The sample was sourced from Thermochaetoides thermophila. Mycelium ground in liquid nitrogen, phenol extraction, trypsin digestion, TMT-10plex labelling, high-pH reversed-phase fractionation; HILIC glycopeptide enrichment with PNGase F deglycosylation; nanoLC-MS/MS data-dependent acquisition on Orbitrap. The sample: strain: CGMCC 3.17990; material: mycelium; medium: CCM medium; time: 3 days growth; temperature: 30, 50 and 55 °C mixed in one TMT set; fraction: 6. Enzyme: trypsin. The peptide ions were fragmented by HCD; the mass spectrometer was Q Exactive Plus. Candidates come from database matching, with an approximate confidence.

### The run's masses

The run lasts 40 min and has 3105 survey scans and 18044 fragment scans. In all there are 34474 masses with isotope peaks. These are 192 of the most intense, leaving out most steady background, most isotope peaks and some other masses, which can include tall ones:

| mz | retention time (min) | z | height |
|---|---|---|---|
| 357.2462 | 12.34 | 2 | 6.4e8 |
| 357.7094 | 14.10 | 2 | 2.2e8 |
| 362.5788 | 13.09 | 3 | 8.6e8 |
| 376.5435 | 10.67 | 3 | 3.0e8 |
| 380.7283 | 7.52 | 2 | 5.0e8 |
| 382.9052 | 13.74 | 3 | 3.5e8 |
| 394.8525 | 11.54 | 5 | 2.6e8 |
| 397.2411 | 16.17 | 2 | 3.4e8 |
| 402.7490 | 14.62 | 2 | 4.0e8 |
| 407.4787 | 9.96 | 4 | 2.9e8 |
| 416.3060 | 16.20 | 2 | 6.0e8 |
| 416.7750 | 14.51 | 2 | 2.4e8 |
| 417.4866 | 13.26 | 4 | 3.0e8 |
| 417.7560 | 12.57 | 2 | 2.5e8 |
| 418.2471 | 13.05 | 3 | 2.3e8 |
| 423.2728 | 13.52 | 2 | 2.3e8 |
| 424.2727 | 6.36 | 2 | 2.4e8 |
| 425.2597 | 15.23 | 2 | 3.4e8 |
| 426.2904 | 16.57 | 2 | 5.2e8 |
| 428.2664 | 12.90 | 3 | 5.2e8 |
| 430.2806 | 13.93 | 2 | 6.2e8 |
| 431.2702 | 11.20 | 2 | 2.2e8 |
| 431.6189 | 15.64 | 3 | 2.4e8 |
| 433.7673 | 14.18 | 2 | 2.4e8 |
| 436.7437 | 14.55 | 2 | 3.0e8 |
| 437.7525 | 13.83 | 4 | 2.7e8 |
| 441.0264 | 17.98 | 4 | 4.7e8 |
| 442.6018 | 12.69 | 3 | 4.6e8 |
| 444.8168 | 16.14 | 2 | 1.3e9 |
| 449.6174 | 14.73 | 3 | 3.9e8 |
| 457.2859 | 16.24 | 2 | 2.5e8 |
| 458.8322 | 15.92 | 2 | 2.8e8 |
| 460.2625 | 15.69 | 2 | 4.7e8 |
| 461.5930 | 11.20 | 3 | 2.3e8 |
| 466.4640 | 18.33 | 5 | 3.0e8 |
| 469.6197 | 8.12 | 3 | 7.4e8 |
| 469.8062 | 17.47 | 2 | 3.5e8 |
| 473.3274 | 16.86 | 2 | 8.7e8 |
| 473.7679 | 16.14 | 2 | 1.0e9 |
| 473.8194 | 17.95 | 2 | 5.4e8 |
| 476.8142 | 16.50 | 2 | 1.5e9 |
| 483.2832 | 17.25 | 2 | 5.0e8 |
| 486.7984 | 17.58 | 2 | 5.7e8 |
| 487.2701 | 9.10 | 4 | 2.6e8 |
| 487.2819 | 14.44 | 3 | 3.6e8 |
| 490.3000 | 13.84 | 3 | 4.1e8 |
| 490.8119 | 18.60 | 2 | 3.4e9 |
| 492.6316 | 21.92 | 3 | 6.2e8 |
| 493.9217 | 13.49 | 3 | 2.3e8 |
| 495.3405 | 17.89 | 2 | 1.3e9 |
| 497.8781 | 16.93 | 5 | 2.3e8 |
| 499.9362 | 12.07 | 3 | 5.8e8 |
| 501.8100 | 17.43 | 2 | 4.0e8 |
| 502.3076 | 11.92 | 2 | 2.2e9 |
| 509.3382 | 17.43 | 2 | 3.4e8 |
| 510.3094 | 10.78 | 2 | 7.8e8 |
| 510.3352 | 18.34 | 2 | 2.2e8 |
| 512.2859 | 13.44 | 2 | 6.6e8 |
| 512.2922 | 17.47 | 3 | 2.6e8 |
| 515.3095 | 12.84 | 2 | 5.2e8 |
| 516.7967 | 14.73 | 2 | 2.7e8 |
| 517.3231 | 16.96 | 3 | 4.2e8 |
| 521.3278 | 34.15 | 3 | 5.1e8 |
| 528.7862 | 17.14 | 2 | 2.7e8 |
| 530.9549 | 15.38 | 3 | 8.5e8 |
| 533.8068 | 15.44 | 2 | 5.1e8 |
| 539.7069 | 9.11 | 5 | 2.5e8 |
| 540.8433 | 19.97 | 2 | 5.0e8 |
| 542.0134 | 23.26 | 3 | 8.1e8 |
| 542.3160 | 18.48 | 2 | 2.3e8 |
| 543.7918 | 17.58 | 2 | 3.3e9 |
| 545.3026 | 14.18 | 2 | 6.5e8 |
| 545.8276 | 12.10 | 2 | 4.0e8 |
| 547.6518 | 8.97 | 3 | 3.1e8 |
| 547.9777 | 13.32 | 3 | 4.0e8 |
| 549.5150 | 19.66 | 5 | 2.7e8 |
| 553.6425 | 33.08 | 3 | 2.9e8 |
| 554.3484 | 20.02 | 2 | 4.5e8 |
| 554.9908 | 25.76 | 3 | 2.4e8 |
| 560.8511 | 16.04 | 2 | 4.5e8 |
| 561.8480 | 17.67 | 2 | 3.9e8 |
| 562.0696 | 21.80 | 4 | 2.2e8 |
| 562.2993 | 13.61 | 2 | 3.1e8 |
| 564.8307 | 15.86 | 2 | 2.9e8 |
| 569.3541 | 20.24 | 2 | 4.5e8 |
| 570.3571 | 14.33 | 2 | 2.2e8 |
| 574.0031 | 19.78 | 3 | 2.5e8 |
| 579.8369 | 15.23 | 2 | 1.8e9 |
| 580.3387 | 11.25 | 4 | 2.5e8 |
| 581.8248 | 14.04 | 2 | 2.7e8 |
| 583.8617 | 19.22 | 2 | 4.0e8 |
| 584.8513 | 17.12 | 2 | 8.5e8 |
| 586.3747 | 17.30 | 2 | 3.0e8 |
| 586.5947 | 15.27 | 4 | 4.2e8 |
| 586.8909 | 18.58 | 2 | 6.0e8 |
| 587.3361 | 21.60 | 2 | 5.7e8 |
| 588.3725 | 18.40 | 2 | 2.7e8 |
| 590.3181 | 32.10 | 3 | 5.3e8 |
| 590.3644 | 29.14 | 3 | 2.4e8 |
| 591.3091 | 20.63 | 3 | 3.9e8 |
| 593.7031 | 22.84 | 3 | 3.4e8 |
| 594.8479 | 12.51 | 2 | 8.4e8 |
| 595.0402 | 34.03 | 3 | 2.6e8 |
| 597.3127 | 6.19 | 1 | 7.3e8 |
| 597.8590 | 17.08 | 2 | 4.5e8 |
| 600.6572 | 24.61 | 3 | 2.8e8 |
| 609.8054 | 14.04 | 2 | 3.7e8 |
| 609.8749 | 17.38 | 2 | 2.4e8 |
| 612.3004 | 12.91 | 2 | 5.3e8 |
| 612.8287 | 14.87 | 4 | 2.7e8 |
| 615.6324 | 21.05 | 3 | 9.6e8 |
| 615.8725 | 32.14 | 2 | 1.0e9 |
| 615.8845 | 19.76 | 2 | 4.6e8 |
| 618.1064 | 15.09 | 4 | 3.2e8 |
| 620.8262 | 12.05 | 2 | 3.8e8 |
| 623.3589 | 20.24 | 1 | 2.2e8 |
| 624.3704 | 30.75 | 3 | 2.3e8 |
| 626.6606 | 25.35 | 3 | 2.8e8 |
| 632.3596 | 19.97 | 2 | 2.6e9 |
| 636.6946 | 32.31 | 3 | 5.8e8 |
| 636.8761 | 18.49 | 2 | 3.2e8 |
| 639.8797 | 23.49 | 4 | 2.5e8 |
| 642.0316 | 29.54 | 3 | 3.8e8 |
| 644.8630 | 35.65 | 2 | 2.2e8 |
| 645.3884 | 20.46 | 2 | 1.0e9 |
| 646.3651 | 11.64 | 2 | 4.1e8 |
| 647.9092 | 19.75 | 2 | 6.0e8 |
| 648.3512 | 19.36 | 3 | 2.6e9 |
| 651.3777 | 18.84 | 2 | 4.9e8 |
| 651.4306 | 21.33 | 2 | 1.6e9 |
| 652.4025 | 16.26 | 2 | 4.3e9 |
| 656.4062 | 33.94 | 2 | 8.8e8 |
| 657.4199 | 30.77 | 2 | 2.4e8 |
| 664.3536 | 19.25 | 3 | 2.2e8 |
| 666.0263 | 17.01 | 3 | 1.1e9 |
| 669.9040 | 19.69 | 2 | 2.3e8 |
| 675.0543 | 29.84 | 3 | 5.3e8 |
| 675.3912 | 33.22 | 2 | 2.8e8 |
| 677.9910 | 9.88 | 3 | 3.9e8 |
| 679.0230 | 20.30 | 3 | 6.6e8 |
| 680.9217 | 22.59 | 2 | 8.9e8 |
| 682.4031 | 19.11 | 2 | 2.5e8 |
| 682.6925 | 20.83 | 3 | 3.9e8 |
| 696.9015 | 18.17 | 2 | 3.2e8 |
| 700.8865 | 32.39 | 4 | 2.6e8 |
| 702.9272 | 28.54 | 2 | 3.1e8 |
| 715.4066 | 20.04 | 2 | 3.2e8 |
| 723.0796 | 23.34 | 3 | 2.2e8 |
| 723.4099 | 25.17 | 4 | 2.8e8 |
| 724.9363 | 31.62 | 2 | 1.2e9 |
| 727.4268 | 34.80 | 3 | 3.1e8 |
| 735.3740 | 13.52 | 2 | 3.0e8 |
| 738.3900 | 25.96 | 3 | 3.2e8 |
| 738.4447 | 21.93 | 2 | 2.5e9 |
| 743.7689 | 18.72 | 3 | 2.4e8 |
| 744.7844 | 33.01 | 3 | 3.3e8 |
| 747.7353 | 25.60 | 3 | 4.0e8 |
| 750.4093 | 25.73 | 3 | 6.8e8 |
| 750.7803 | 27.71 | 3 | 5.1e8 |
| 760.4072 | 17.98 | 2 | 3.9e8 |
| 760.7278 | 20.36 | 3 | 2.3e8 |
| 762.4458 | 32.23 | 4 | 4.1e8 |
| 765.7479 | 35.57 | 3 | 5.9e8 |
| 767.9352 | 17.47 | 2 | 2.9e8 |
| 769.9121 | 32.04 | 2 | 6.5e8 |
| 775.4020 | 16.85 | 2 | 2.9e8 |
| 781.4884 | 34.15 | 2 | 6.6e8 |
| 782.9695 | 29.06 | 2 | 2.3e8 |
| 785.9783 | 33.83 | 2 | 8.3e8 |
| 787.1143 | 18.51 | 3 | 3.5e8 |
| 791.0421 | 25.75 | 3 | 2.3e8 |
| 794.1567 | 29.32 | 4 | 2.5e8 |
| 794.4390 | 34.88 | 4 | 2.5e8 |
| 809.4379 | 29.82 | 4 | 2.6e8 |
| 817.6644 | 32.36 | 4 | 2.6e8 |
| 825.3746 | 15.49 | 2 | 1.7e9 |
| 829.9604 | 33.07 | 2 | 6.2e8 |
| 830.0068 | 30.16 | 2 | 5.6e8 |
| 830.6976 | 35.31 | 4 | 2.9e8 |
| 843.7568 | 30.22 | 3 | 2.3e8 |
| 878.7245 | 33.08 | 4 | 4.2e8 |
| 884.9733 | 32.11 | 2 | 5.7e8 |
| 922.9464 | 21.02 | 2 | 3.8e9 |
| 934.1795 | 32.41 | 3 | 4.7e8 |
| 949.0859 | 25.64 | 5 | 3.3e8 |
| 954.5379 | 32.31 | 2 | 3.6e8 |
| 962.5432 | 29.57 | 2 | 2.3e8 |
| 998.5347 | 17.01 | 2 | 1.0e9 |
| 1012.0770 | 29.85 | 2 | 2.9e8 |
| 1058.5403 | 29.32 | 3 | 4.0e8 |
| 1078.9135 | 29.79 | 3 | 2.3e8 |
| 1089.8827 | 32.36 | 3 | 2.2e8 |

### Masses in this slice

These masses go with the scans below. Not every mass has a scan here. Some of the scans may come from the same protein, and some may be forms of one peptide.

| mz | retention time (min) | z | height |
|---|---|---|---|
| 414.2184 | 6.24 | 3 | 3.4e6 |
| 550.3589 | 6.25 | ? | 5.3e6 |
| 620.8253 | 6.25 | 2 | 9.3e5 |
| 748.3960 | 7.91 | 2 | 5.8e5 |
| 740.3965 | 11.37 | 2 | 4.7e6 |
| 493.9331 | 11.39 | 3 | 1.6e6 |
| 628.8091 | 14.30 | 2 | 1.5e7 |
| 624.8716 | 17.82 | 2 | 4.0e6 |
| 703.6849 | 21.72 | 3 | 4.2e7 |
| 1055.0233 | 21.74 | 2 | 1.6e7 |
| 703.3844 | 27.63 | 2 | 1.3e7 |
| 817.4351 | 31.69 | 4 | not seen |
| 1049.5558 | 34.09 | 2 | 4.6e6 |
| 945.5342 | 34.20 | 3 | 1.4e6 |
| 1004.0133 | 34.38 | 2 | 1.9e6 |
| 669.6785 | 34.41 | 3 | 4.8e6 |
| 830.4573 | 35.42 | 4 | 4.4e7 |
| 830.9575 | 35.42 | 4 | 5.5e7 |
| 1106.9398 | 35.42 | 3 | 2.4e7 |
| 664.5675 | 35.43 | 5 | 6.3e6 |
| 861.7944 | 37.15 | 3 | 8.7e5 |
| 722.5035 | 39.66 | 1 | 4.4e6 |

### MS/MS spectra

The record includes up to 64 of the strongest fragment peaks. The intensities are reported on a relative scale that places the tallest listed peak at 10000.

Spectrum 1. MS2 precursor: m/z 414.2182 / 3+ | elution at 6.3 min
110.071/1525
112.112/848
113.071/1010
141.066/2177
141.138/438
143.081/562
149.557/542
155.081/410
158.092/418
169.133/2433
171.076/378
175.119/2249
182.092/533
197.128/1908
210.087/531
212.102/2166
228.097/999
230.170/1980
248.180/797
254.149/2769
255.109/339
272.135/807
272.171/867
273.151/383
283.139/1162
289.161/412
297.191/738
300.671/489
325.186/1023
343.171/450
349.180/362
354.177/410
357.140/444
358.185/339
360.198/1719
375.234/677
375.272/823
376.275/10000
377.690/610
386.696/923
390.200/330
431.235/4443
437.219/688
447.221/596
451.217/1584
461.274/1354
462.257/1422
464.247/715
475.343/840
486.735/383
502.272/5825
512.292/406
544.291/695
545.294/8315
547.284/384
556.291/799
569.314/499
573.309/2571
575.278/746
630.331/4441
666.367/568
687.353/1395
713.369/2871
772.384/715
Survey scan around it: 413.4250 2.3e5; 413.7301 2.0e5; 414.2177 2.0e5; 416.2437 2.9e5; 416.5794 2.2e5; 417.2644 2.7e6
Best hit: [TMT6plex]-C[Carbamidomethyl]GQPGHISR
Probability: 0.90
Runners-up: -
From: DNA-binding protein hexbp-like protein (CTHT_0063610, G0SEG0, Chaetomium thermophilum)
Explained peaks: imm H 110.071, y1-17 158.092, y1 175.119, intact tag 230.170, y3 375.234, b1 390.200, b2 447.221, y4 512.292, a3 547.284, y5 569.314, b3 575.278, y6 666.367

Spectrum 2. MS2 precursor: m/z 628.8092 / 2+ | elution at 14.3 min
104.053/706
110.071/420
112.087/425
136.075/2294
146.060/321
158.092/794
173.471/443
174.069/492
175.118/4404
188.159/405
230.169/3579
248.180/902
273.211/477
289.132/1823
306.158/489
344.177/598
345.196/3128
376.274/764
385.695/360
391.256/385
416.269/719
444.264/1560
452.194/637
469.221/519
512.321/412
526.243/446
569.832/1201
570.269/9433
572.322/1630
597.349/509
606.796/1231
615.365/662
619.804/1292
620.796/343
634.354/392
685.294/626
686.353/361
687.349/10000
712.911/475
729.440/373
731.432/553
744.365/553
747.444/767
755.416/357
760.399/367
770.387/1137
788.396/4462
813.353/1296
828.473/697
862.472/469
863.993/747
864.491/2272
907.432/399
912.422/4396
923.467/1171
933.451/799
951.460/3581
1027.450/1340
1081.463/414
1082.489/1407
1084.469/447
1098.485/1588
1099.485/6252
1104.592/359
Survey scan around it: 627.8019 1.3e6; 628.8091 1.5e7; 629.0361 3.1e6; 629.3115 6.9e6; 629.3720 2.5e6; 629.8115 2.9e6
Best hit: [TMT6plex]-DVQDTYMR
Probability: 0.99
Runners-up: -
From: Hsp90 chaperone protein kinase-targeting subunit (CTHT_0026190, G0S6B8, Chaetomium thermophilum)
Explained peaks: imm M 104.053, imm R-17 112.087, imm Y 136.075, y1-17 158.092, y1 175.118, intact tag 230.169, y2-17 289.132, y2 306.158, b1 345.196, a2 416.269, b2 444.264, y3-17 452.194, y3 469.221, y4 570.269, b3 572.322, precursor-18^2+ 619.804, y5 685.294, b4 687.349, a5 760.399, b5-18 770.387, b5 788.396, y6 813.353, y7 912.422, a6 923.467, b6-18 933.451, b6 951.460, b7 1082.489

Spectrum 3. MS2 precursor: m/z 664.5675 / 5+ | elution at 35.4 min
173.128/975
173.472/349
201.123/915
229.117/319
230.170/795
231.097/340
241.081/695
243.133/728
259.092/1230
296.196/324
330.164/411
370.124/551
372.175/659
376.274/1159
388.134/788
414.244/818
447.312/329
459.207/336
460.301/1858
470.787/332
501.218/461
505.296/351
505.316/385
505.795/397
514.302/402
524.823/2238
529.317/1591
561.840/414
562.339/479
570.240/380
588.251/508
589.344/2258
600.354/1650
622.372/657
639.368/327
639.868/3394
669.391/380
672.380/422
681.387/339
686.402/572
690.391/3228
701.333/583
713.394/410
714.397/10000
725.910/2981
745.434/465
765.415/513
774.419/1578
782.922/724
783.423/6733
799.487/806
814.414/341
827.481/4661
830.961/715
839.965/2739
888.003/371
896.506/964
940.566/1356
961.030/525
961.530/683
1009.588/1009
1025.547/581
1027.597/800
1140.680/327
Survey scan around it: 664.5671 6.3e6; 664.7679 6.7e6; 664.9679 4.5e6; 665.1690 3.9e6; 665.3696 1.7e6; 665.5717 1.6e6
Best hit: [TMT6plex]-LGEANILSLEEELIDATTEEGK[TMT6plex]EK[TMT6plex]
Probability: 0.99
Runners-up: -
From: Hsp90 chaperone protein kinase-targeting subunit (CTHT_0026190, G0S6B8, Chaetomium thermophilum)
Explained peaks: LS-28 internal 173.128, LS internal 201.123, ID internal 229.117, intact tag 230.170, TE internal 231.097, EE-18 internal 241.081, LE internal 243.133, EE internal 259.092, SLE internal 330.164, EEE-18 internal 370.124, LEE internal 372.175, y1 376.274, EEE internal 388.134, SLEE internal 459.207, y4^2+ 460.301, LEEE internal 501.218, y2 505.316, y5^2+ 524.823, b3 529.317, y6^2+ 589.344, b4 600.354, y7^2+ 639.868, y8-18^2+ 681.387, a5 686.402, y8^2+ 690.391, b5 714.397, y9^2+ 725.910, y10-18^2+ 774.419, y10^2+ 783.423, a6 799.487, b6 827.481, y11-18^2+ 830.961, y11^2+ 839.965, y12^2+ 896.506, b7 940.566, y13^2+ 961.030, y13^2+ 13C 961.530, b8-18 1009.588, y14^2+ 1025.547, b8 1027.597, b9 1140.680

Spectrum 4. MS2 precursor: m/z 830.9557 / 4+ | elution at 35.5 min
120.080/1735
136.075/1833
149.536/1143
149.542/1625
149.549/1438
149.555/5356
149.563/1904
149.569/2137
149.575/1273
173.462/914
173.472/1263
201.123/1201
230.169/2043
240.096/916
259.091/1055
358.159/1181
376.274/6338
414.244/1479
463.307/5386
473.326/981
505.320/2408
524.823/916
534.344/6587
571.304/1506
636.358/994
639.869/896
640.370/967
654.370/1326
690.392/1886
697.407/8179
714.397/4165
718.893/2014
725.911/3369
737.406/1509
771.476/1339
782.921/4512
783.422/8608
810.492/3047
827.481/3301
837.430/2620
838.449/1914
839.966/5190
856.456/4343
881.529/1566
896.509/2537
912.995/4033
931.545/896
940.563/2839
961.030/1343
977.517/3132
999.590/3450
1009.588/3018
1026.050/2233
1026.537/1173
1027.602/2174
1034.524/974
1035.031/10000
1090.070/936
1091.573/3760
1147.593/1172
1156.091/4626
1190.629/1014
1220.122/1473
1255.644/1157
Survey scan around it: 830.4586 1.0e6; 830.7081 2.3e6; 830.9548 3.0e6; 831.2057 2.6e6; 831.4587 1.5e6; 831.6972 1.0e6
Best hit: [TMT6plex]-LGEANILSLEEELIDATTEEGK[TMT6plex]EK[TMT6plex] as its M+2 isotope
Probability: 0.99
Runners-up: -
From: Hsp90 chaperone protein kinase-targeting subunit (CTHT_0026190, G0S6B8, Chaetomium thermophilum)
Explained peaks: intact tag 230.169, y1 376.274, y2 505.320, y5^2+ 524.823, y7^2+ 639.869, y7^2+ 13C 640.370, y8^2+ 690.392, b5 714.397, y9^2+ 725.911, y10^2+ 783.422, b6 827.481, y11^2+ 839.966, y12^2+ 896.509, b7 940.563, y13^2+ 961.030, b8-18 1009.588, b8 1027.602, y15^2+ 1090.070

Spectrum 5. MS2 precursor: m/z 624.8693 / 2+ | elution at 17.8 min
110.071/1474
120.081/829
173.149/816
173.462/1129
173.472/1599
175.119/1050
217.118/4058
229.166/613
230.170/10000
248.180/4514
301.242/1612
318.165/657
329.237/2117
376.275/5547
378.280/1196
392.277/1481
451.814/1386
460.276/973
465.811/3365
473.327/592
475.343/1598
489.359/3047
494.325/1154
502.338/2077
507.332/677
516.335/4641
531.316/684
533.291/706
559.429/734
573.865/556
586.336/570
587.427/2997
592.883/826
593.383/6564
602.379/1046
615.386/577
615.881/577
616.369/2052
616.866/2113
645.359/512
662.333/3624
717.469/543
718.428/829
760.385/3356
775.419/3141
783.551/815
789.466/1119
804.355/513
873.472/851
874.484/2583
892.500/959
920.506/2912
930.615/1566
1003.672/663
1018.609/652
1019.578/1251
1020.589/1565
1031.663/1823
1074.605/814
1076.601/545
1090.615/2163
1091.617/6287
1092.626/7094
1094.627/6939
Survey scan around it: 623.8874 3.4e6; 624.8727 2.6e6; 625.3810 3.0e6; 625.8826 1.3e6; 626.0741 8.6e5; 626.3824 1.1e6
Best hit: [TMT6plex]-VMANDLK[TMT6plex]
Probability: 0.99
Runners-up: -
From: CwfJ domain-containing protein (CTHT_0072860, G0SHP4, Chaetomium thermophilum)
Explained peaks: intact tag 230.170, a1 301.242, b1 329.237, y1 376.275, b2 460.276, y2 489.359, b3 531.316, b4 645.359, y4 718.428, b5 760.385, y5 789.466, b6 873.472, y6 920.506

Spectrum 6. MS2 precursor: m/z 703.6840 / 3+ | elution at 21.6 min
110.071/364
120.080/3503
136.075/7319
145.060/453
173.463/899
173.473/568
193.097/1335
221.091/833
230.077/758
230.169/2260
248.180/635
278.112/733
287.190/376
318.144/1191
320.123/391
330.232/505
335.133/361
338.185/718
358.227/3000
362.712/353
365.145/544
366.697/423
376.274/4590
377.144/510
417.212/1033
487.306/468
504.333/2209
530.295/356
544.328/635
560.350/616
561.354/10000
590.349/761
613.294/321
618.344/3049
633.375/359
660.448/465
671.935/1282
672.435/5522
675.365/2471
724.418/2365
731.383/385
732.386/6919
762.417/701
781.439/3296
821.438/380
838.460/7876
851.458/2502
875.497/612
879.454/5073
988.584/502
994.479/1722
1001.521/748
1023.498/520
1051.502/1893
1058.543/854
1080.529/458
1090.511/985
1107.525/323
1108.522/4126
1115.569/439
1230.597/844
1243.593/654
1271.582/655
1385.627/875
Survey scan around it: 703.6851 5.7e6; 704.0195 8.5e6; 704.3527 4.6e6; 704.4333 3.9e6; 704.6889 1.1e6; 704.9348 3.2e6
Best hit: [TMT6plex]-GAPYGGFN[Deamidated]GGYGGYGQK[TMT6plex]
Probability: 0.99
Runners-up: -
From: DNA-binding protein hexbp-like protein (CTHT_0063610, G0SEG0, Chaetomium thermophilum)
Explained peaks: imm F 120.080, imm Y 136.075, YG-28 internal 193.097, YG internal 221.091, N[Deamidated]GG internal 230.077, intact tag 230.169, YGG internal 278.112, b1 287.190, PYG internal 318.144, GFN[Deamidated] internal 320.123, a2 330.232, GGYG internal 335.133, b2 358.227, y4^2+ 362.712, y1 376.274, GGFN[Deamidated] internal 377.144, y2-17 487.306, y2 504.333, y3-17 544.328, y3 561.354, a4 590.349, b4 618.344, b5 675.365, y4 724.418, b6 732.386, y5 781.439, y6-17 821.438, y6 838.460, a7 851.458, b7 879.454, b8 994.479, y7 1001.521, b9 1051.502, y8 1058.543, a10 1080.529, b10-18 1090.511, b10 1108.522, y9 1115.569, y10 1230.597, a11 1243.593, b11 1271.582, b13 1385.627

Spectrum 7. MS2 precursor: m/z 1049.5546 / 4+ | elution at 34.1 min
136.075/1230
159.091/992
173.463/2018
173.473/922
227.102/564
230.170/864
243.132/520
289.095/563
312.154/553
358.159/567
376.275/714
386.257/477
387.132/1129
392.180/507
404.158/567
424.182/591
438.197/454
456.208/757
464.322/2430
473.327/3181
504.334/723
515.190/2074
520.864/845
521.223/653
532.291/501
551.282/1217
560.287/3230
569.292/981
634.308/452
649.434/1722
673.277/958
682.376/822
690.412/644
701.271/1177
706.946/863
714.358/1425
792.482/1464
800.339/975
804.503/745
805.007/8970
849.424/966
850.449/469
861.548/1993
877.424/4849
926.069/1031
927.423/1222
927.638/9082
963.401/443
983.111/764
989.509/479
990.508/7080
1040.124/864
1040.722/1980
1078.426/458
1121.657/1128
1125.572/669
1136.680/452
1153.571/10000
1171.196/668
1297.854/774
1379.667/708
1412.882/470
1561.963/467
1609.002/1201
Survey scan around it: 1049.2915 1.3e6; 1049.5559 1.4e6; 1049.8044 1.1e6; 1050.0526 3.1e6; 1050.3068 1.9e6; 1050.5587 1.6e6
Best hit: [TMT6plex]-SGGEPGYIYPEC[Carbamidomethyl]QWVYDLELPVDGSIIPK[TMT6plex]PK[TMT6plex] as its M+1 isotope
Probability: 0.98
Runners-up: -
From: Nudix hydrolase domain-containing protein (CTHT_0033940, G0S626, Chaetomium thermophilum)
Explained peaks: imm Y 136.075, imm W 159.091, EP internal 227.102, intact tag 230.170, LE internal 243.132, C[Carbamidomethyl]Q internal 289.095, PVD internal 312.154, DLE internal 358.159, y1 376.275, PEC[Carbamidomethyl] internal 387.132, YDL internal 392.180, PVDGS internal 456.208, y4^2+ 464.322, y2 473.327, PEC[Carbamidomethyl]Q internal 515.190, y5^2+ 520.864, YDLE internal 521.223, a4 532.291, b4 560.287, PVDGSI internal 569.292, y8^2+ 649.434, PEC[Carbamidomethyl]QW internal 701.271, y9^2+ 706.946, b6 714.358, PEC[Carbamidomethyl]QWV internal 800.339, y11^2+ 805.007, a7 849.424, y12^2+ 861.548, b7 877.424, y13^2+ 926.069, y4 927.638, b8 990.508, y15^2+ 1040.124, y5 1040.722, y16^2+ 1121.657, a9 1125.572, b9 1153.571, y17^2+ 1171.196, y8 1297.854, b11 1379.667, y9 1412.882, y11 1609.002

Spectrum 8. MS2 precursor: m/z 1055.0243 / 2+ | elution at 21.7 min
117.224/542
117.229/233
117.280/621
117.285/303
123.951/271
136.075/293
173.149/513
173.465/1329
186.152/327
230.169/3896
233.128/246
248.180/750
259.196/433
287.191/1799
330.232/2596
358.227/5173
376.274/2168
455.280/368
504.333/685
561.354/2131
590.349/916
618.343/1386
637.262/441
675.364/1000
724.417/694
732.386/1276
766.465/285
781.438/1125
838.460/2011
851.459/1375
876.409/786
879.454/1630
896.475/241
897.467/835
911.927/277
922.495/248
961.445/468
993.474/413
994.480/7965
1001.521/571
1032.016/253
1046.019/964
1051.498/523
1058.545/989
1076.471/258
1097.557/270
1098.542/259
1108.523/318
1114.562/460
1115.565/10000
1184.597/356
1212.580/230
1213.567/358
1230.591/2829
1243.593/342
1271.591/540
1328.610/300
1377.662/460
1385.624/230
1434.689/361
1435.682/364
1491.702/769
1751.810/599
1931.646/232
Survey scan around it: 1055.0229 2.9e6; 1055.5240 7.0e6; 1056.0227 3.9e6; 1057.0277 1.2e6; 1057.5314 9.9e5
Same neutral mass as scan 6, in a different charge state and at about the same time. Recurring here: scan 6's y3, y4, y5, y6, y7, y8, y9 and y10.
Best hit: [TMT6plex]-GAPYGGFN[Deamidated]GGYGGYGQK[TMT6plex]
Probability: 0.99
Runners-up: -
From: DNA-binding protein hexbp-like protein (CTHT_0063610, G0SEG0, Chaetomium thermophilum)
Explained peaks: imm Y 136.075, intact tag 230.169, a1 259.196, b1 287.191, a2 330.232, b2 358.227, y1 376.274, b3 455.280, y2 504.333, y3 561.354, a4 590.349, b4 618.343, PYGGFN[Deamidated] internal 637.262, b5 675.364, y4 724.417, b6 732.386, y5 781.438, y6 838.460, a7 851.459, y15^2+ 876.409, b7 879.454, y16^2+ 911.927, b8 994.480, y7 1001.521, precursor-18^2+ 1046.019, b9 1051.498, y8 1058.545, y9-17 1098.542, b10 1108.523, y9 1115.565, y10-17 1213.567, y10 1230.591, a11 1243.593, b11 1271.591, b12 1328.610, y11 1377.662, b13 1385.624, y12 1434.689, y12 13C 1435.682, y13 1491.702, y15 1751.810

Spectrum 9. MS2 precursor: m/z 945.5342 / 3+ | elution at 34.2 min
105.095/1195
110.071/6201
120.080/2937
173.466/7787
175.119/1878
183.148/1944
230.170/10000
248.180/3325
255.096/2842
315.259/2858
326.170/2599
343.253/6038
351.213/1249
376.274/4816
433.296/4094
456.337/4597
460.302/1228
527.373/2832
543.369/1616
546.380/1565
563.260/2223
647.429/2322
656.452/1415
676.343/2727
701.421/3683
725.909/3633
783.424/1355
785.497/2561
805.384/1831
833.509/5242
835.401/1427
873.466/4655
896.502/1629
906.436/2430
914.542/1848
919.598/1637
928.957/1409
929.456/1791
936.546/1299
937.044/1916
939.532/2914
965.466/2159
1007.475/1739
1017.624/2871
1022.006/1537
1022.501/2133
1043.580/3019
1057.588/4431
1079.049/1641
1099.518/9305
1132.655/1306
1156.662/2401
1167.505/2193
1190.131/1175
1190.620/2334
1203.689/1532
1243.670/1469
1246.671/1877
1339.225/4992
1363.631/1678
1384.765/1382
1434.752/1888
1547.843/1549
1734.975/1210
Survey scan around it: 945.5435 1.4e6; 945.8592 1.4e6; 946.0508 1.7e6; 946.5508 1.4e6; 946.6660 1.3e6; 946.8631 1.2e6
Compared with scan 3, the neutral mass is about 484.22 Da lighter. Recurring here: scan 3's y1, y4^2+, y9^2+, y10^2+ and y12^2+. Moved by the same mass: scan 3's b6 to 343.253 (b1 here), b7 to 456.337 (b2 here), b8 to 543.369 (b3 here), b9 to 656.452 (b4 here).
Best hit: [TMT6plex]-ILSLEEELIDATTEEGK[TMT6plex]EK[TMT6plex]
Probability: 0.99
Runners-up: -
From: Hsp90 chaperone protein kinase-targeting subunit (CTHT_0026190, G0S6B8, Chaetomium thermophilum)
Explained peaks: intact tag 230.170, a1 315.259, b1 343.253, y1 376.274, b2 456.337, y4^2+ 460.302, b3 543.369, b4 656.452, y9^2+ 725.909, y10^2+ 783.424, b5 785.497, y12^2+ 896.502, b6 914.542, y4 919.598, precursor-18^3+ 939.532, b7 1043.580, b8 1156.662, y17^2+ 1190.131, y18^2+ 1246.671, b10 1384.765, y10-18 1547.843

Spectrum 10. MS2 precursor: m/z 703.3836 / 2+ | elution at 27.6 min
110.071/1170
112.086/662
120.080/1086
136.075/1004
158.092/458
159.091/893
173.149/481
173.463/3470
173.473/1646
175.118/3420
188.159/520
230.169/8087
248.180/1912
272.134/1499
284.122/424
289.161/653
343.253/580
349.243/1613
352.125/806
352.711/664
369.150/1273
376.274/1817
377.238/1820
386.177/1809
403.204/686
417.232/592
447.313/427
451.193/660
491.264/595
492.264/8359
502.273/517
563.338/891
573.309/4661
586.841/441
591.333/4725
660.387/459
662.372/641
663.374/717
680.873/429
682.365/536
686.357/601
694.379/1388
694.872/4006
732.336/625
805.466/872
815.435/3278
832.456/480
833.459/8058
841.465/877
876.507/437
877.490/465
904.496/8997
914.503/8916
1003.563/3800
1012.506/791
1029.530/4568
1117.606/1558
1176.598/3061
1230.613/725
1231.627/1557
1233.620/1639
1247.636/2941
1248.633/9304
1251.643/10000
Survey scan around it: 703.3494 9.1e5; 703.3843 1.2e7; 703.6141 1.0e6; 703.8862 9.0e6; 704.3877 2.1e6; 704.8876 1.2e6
Best hit: [TMT6plex]-FDVLEAVNNR
Probability: 0.99
Runners-up: -
From: Uncharacterized protein (CTHT_0071080, G0SFJ7, Chaetomium thermophilum)
Explained peaks: imm R-17 112.086, imm F 120.080, y1-17 158.092, y1 175.118, intact tag 230.169, y2-17 272.134, y2 289.161, a1 349.243, b1 377.238, y3-17 386.177, y3 403.204, b2 492.264, y4 502.273, a3 563.338, y5 573.309, b3 591.333, precursor-18^2+ 694.379, precursor-17^2+ 694.872, a5 805.466, y7 815.435, b5 833.459, b6 904.496, y8 914.503, b7 1003.563, y9-17 1012.506, y9 1029.530, b8 1117.606

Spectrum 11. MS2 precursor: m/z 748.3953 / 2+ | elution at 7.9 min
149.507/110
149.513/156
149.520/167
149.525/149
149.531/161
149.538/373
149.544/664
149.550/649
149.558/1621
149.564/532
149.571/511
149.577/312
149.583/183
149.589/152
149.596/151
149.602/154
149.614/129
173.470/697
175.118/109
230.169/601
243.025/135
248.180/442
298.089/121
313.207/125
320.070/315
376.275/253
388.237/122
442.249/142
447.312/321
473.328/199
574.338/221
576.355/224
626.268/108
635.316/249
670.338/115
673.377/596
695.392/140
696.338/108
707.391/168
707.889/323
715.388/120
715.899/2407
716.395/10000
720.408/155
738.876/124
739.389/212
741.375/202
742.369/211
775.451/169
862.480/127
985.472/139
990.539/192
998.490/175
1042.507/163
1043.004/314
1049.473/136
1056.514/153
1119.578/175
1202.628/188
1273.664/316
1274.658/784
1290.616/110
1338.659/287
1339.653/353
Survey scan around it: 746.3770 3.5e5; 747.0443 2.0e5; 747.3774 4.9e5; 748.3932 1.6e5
Best hit: [TMT6plex]-M[Oxidation]EQSAQEAK[TMT6plex]
Probability: 0.90
Runners-up: -
From: Hsp90 chaperone protein kinase-targeting subunit (CTHT_0026190, G0S6B8, Chaetomium thermophilum)
Explained peaks: intact tag 230.169, y1 376.275, b2-64 442.249, y2 447.312, y3 576.355, precursor-64^2+ 716.395, precursor-18^2+ 739.389, y5 775.451, y6 862.480, b7-64 985.472, y7 990.539, b7 1049.473, b8-64 1056.514, y8 1119.578

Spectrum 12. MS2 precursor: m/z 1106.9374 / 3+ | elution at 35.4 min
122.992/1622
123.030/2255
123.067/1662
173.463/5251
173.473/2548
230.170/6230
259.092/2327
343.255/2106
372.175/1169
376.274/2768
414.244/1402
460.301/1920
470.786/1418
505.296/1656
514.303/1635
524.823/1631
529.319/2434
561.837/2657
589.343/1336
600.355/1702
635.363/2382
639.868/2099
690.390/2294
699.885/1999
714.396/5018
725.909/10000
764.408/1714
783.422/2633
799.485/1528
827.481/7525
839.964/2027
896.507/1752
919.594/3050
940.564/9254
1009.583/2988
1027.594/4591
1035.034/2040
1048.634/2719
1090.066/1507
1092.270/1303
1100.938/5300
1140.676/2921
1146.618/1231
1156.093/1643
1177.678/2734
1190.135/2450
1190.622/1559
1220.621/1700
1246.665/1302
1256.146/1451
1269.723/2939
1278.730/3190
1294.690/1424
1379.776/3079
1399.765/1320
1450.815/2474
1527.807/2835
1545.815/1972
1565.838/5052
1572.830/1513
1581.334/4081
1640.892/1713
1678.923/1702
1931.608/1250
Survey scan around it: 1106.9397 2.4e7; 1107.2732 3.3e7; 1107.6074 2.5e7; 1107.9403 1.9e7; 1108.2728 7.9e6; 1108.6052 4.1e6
The same neutral mass as scan 3, in a different charge state and at about the same time. The peaks in common include that scan's y5^2+, y6^2+, y7^2+, y8^2+, y9^2+, y10^2+, y11^2+ and y12^2+.
Best hit: [TMT6plex]-LGEANILSLEEELIDATTEEGK[TMT6plex]EK[TMT6plex]
Probability: 0.99
Runners-up: -
From: Hsp90 chaperone protein kinase-targeting subunit (CTHT_0026190, G0S6B8, Chaetomium thermophilum)
Explained peaks: intact tag 230.170, EE internal 259.092, b1 343.255, LEE internal 372.175, y1 376.274, y4^2+ 460.301, y5^2+ 524.823, b3 529.319, y6^2+ 589.343, b4 600.355, y7^2+ 639.868, y8^2+ 690.390, b5 714.396, y9^2+ 725.909, y10^2+ 783.422, a6 799.485, b6 827.481, y11^2+ 839.964, y12^2+ 896.507, y4 919.594, b7 940.564, b8-18 1009.583, b8 1027.594, y5 1048.634, y15^2+ 1090.066, precursor-18^3+ 1100.938, b9 1140.676, y16^2+ 1146.618, y6 1177.678, y17^2+ 1190.135, y18^2+ 1246.665, b10 1269.723, y7 1278.730, y19-17^2+ 1294.690, y8 1379.776, y9 1450.815, b12 1527.807, y10 1565.838, b13 1640.892, y11 1678.923

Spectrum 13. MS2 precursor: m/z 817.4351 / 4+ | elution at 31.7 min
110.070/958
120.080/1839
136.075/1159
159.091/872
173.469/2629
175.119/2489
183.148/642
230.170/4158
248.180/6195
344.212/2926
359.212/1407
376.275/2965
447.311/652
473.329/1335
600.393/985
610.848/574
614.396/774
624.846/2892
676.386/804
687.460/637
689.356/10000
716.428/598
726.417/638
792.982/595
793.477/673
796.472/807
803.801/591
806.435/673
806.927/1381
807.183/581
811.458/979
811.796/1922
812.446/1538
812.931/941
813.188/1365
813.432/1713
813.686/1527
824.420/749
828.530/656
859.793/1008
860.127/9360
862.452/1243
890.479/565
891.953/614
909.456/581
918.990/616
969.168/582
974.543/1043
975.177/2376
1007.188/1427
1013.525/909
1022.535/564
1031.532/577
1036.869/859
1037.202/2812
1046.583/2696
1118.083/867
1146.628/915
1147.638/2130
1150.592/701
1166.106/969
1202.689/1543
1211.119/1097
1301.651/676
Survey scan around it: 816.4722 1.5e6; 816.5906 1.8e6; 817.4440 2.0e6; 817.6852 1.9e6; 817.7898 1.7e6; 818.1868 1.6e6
Best hit: none found

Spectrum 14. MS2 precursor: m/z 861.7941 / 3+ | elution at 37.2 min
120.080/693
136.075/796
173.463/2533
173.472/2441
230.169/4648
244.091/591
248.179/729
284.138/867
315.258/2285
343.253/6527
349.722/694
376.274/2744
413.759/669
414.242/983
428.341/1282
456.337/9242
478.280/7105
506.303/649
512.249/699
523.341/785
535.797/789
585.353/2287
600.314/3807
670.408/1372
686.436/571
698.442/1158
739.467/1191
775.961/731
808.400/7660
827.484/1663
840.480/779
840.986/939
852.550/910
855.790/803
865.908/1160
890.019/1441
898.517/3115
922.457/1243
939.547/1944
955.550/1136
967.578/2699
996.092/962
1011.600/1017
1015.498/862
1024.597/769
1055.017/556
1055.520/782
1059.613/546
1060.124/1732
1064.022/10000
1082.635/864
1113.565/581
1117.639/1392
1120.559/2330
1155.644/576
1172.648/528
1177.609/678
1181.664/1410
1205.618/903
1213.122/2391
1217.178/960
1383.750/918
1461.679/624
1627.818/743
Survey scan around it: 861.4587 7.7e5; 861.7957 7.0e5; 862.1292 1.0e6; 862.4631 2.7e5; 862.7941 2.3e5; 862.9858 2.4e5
Best hit: [TMT6plex]-LLPWLDGMLDEDERFFK[TMT6plex] as its M+1 isotope
Probability: 0.99
Runners-up: -
From: Fructose-bisphosphate aldolase (CTHT_0050360, G0SD09, Chaetomium thermophilum)
Explained peaks: imm F 120.080, intact tag 230.169, PW internal 284.138, a1 315.258, b1 343.253, y1 376.274, y4^2+ 413.759, a2 428.341, b2 456.337, y5^2+ 478.280, PWLD internal 512.249, y2 523.341, y6^2+ 535.797, y7^2+ 600.314, y3 670.408, b4 739.467, y11^2+ 808.400, b5 852.550, precursor-17^3+ 855.790, y12^2+ 865.908, y13^2+ 922.457, y5 955.550, b6 967.578, y14^2+ 1015.498, b7 1024.597, y15-18^2+ 1055.017, y15-18^2+ 13C 1055.520, y15^2+ 1064.022, y16^2+ 1120.559, b8 1155.644, b10 1383.750, b12 1627.818

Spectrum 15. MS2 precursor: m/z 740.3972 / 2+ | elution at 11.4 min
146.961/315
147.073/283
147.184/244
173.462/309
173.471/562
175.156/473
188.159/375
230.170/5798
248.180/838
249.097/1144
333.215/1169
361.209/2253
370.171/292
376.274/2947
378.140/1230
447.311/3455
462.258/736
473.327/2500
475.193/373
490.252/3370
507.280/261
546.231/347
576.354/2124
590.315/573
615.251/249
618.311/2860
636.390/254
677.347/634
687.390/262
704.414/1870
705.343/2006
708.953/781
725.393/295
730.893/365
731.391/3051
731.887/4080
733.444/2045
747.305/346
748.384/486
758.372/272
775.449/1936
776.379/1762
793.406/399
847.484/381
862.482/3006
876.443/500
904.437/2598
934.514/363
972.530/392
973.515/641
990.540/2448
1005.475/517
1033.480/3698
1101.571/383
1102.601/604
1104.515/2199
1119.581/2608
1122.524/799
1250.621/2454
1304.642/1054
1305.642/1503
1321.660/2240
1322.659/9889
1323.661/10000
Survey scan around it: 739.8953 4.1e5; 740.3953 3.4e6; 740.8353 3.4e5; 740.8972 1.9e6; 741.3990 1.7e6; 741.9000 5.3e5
Relative to scan 11, this peptide measures about 16.00 Da lighter. Shared peaks include that scan's y1, y2, y3, y5, y6, y7 and y8. Moved by the same mass: scan 11's b7 to 1033.480.
Best hit: [TMT6plex]-MEQSAQEAK[TMT6plex]
Probability: 0.99
Runners-up: -
From: Hsp90 chaperone protein kinase-targeting subunit (CTHT_0026190, G0S6B8, Chaetomium thermophilum)
Explained peaks: intact tag 230.170, a1 333.215, b1 361.209, y1 376.274, y2 447.311, a2 462.258, b2 490.252, y3 576.354, a3 590.315, b3 618.311, a4 677.347, y4-17 687.390, y4 704.414, b4 705.343, precursor-18^2+ 731.391, precursor-17^2+ 731.887, a5 748.384, b5-18 758.372, y5 775.449, b5 776.379, y6 862.482, a6 876.443, b6 904.437, y7-18 972.530, y7-17 973.515, y7 990.540, b7 1033.480, y8-18 1101.571, b8 1104.515, y8 1119.581

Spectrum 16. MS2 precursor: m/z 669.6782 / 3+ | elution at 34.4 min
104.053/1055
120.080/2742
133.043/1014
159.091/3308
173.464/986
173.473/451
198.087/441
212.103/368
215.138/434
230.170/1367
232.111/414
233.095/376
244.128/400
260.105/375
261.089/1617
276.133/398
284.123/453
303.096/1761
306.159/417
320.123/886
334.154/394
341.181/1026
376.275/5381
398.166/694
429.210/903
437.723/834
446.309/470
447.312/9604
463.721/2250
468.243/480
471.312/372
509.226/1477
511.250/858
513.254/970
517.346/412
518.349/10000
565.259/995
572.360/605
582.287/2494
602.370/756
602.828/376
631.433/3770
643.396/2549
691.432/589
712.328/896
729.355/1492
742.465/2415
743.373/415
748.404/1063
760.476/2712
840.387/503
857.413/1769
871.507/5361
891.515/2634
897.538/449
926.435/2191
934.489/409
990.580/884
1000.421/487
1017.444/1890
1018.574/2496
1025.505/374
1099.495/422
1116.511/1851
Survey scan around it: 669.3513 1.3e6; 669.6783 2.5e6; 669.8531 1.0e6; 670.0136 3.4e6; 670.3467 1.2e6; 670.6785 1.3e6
Best hit: NPGELAFQC[Carbamidomethyl]VMELAAK[TMT6plex]
Probability: 0.99
Runners-up: -
From: Hsp90 chaperone protein kinase-targeting subunit (CTHT_0026190, G0S6B8, Chaetomium thermophilum)
Explained peaks: imm M 104.053, imm F 120.080, imm C(cam) 133.043, b2 212.103, intact tag 230.170, C[Carbamidomethyl]V-28 internal 232.111, ME-28 internal 233.095, C[Carbamidomethyl]V internal 260.105, ME internal 261.089, FQ internal 276.133, PGE internal 284.123, y1 376.275, b4 398.166, y2 447.312, PGELA internal 468.243, b5 511.250, y3 518.349, b6-17 565.259, b6 582.287, y4 631.433, b7-17 712.328, b7 729.355, y5-18 742.465, y5 760.476, b8-17 840.387, b8 857.413, y6 891.515, y7 990.580, b9-17 1000.421, b9 1017.444, b10-17 1099.495, b10 1116.511

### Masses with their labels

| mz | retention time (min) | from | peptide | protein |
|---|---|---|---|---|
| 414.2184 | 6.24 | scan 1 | [TMT6plex]-C[Carbamidomethyl]GQPGHISR | DNA-binding protein hexbp-like protein (G0SEG0) |
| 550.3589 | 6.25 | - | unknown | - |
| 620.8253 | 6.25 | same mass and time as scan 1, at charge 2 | [TMT6plex]-C[Carbamidomethyl]GQPGHISR | DNA-binding protein hexbp-like protein (G0SEG0) |
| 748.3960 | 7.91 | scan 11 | [TMT6plex]-M[Oxidation]EQSAQEAK[TMT6plex] | Hsp90 chaperone protein kinase-targeting subunit (G0S6B8) |
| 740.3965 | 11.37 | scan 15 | [TMT6plex]-MEQSAQEAK[TMT6plex] | Hsp90 chaperone protein kinase-targeting subunit (G0S6B8) |
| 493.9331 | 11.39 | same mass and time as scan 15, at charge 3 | [TMT6plex]-MEQSAQEAK[TMT6plex] | Hsp90 chaperone protein kinase-targeting subunit (G0S6B8) |
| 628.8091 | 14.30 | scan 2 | [TMT6plex]-DVQDTYMR | Hsp90 chaperone protein kinase-targeting subunit (G0S6B8) |
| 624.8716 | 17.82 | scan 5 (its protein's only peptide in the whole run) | [TMT6plex]-VMANDLK[TMT6plex] | CwfJ domain-containing protein (G0SHP4) (rests on one peptide) |
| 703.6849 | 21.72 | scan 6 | [TMT6plex]-GAPYGGFN[Deamidated]GGYGGYGQK[TMT6plex] | DNA-binding protein hexbp-like protein (G0SEG0) |
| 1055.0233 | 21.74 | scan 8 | [TMT6plex]-GAPYGGFN[Deamidated]GGYGGYGQK[TMT6plex] | DNA-binding protein hexbp-like protein (G0SEG0) |
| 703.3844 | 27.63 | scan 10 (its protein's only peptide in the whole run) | [TMT6plex]-FDVLEAVNNR | Uncharacterized protein (G0SFJ7) (rests on one peptide) |
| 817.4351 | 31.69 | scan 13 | unknown | - |
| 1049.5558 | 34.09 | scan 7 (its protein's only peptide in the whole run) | [TMT6plex]-SGGEPGYIYPEC[Carbamidomethyl]QWVYDLELPVDGSIIPK[TMT6plex]PK[TMT6plex] as its M+1 isotope | Nudix hydrolase domain-containing protein (G0S626) (rests on one peptide) |
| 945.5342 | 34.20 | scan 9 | [TMT6plex]-ILSLEEELIDATTEEGK[TMT6plex]EK[TMT6plex] | Hsp90 chaperone protein kinase-targeting subunit (G0S6B8) |
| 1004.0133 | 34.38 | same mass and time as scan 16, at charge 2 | NPGELAFQC[Carbamidomethyl]VMELAAK[TMT6plex] | Hsp90 chaperone protein kinase-targeting subunit (G0S6B8) |
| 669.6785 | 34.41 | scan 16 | NPGELAFQC[Carbamidomethyl]VMELAAK[TMT6plex] | Hsp90 chaperone protein kinase-targeting subunit (G0S6B8) |
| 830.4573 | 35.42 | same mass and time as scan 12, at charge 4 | [TMT6plex]-LGEANILSLEEELIDATTEEGK[TMT6plex]EK[TMT6plex] | Hsp90 chaperone protein kinase-targeting subunit (G0S6B8) |
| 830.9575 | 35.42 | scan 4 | [TMT6plex]-LGEANILSLEEELIDATTEEGK[TMT6plex]EK[TMT6plex] as its M+2 isotope | Hsp90 chaperone protein kinase-targeting subunit (G0S6B8) |
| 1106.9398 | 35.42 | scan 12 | [TMT6plex]-LGEANILSLEEELIDATTEEGK[TMT6plex]EK[TMT6plex] | Hsp90 chaperone protein kinase-targeting subunit (G0S6B8) |
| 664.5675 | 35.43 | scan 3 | [TMT6plex]-LGEANILSLEEELIDATTEEGK[TMT6plex]EK[TMT6plex] | Hsp90 chaperone protein kinase-targeting subunit (G0S6B8) |
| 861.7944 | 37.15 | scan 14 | [TMT6plex]-LLPWLDGMLDEDERFFK[TMT6plex] as its M+1 isotope | Fructose-bisphosphate aldolase (G0SD09) |
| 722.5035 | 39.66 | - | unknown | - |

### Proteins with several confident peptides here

- Scans 1, 6 and 8: 2 peptides of DNA-binding protein hexbp-like protein (CTHT_0063610, G0SEG0, Chaetomium thermophilum). These scans cover residues 51-59 and 90-106 of its 165 residues.
- Scans 2, 3, 4, 9, 11, 12, 15 and 16: 5 peptides of Hsp90 chaperone protein kinase-targeting subunit (CTHT_0026190, G0S6B8, Chaetomium thermophilum). These scans cover residues 84-99, 344-351, 448-471 and 475-483 of its 503 residues.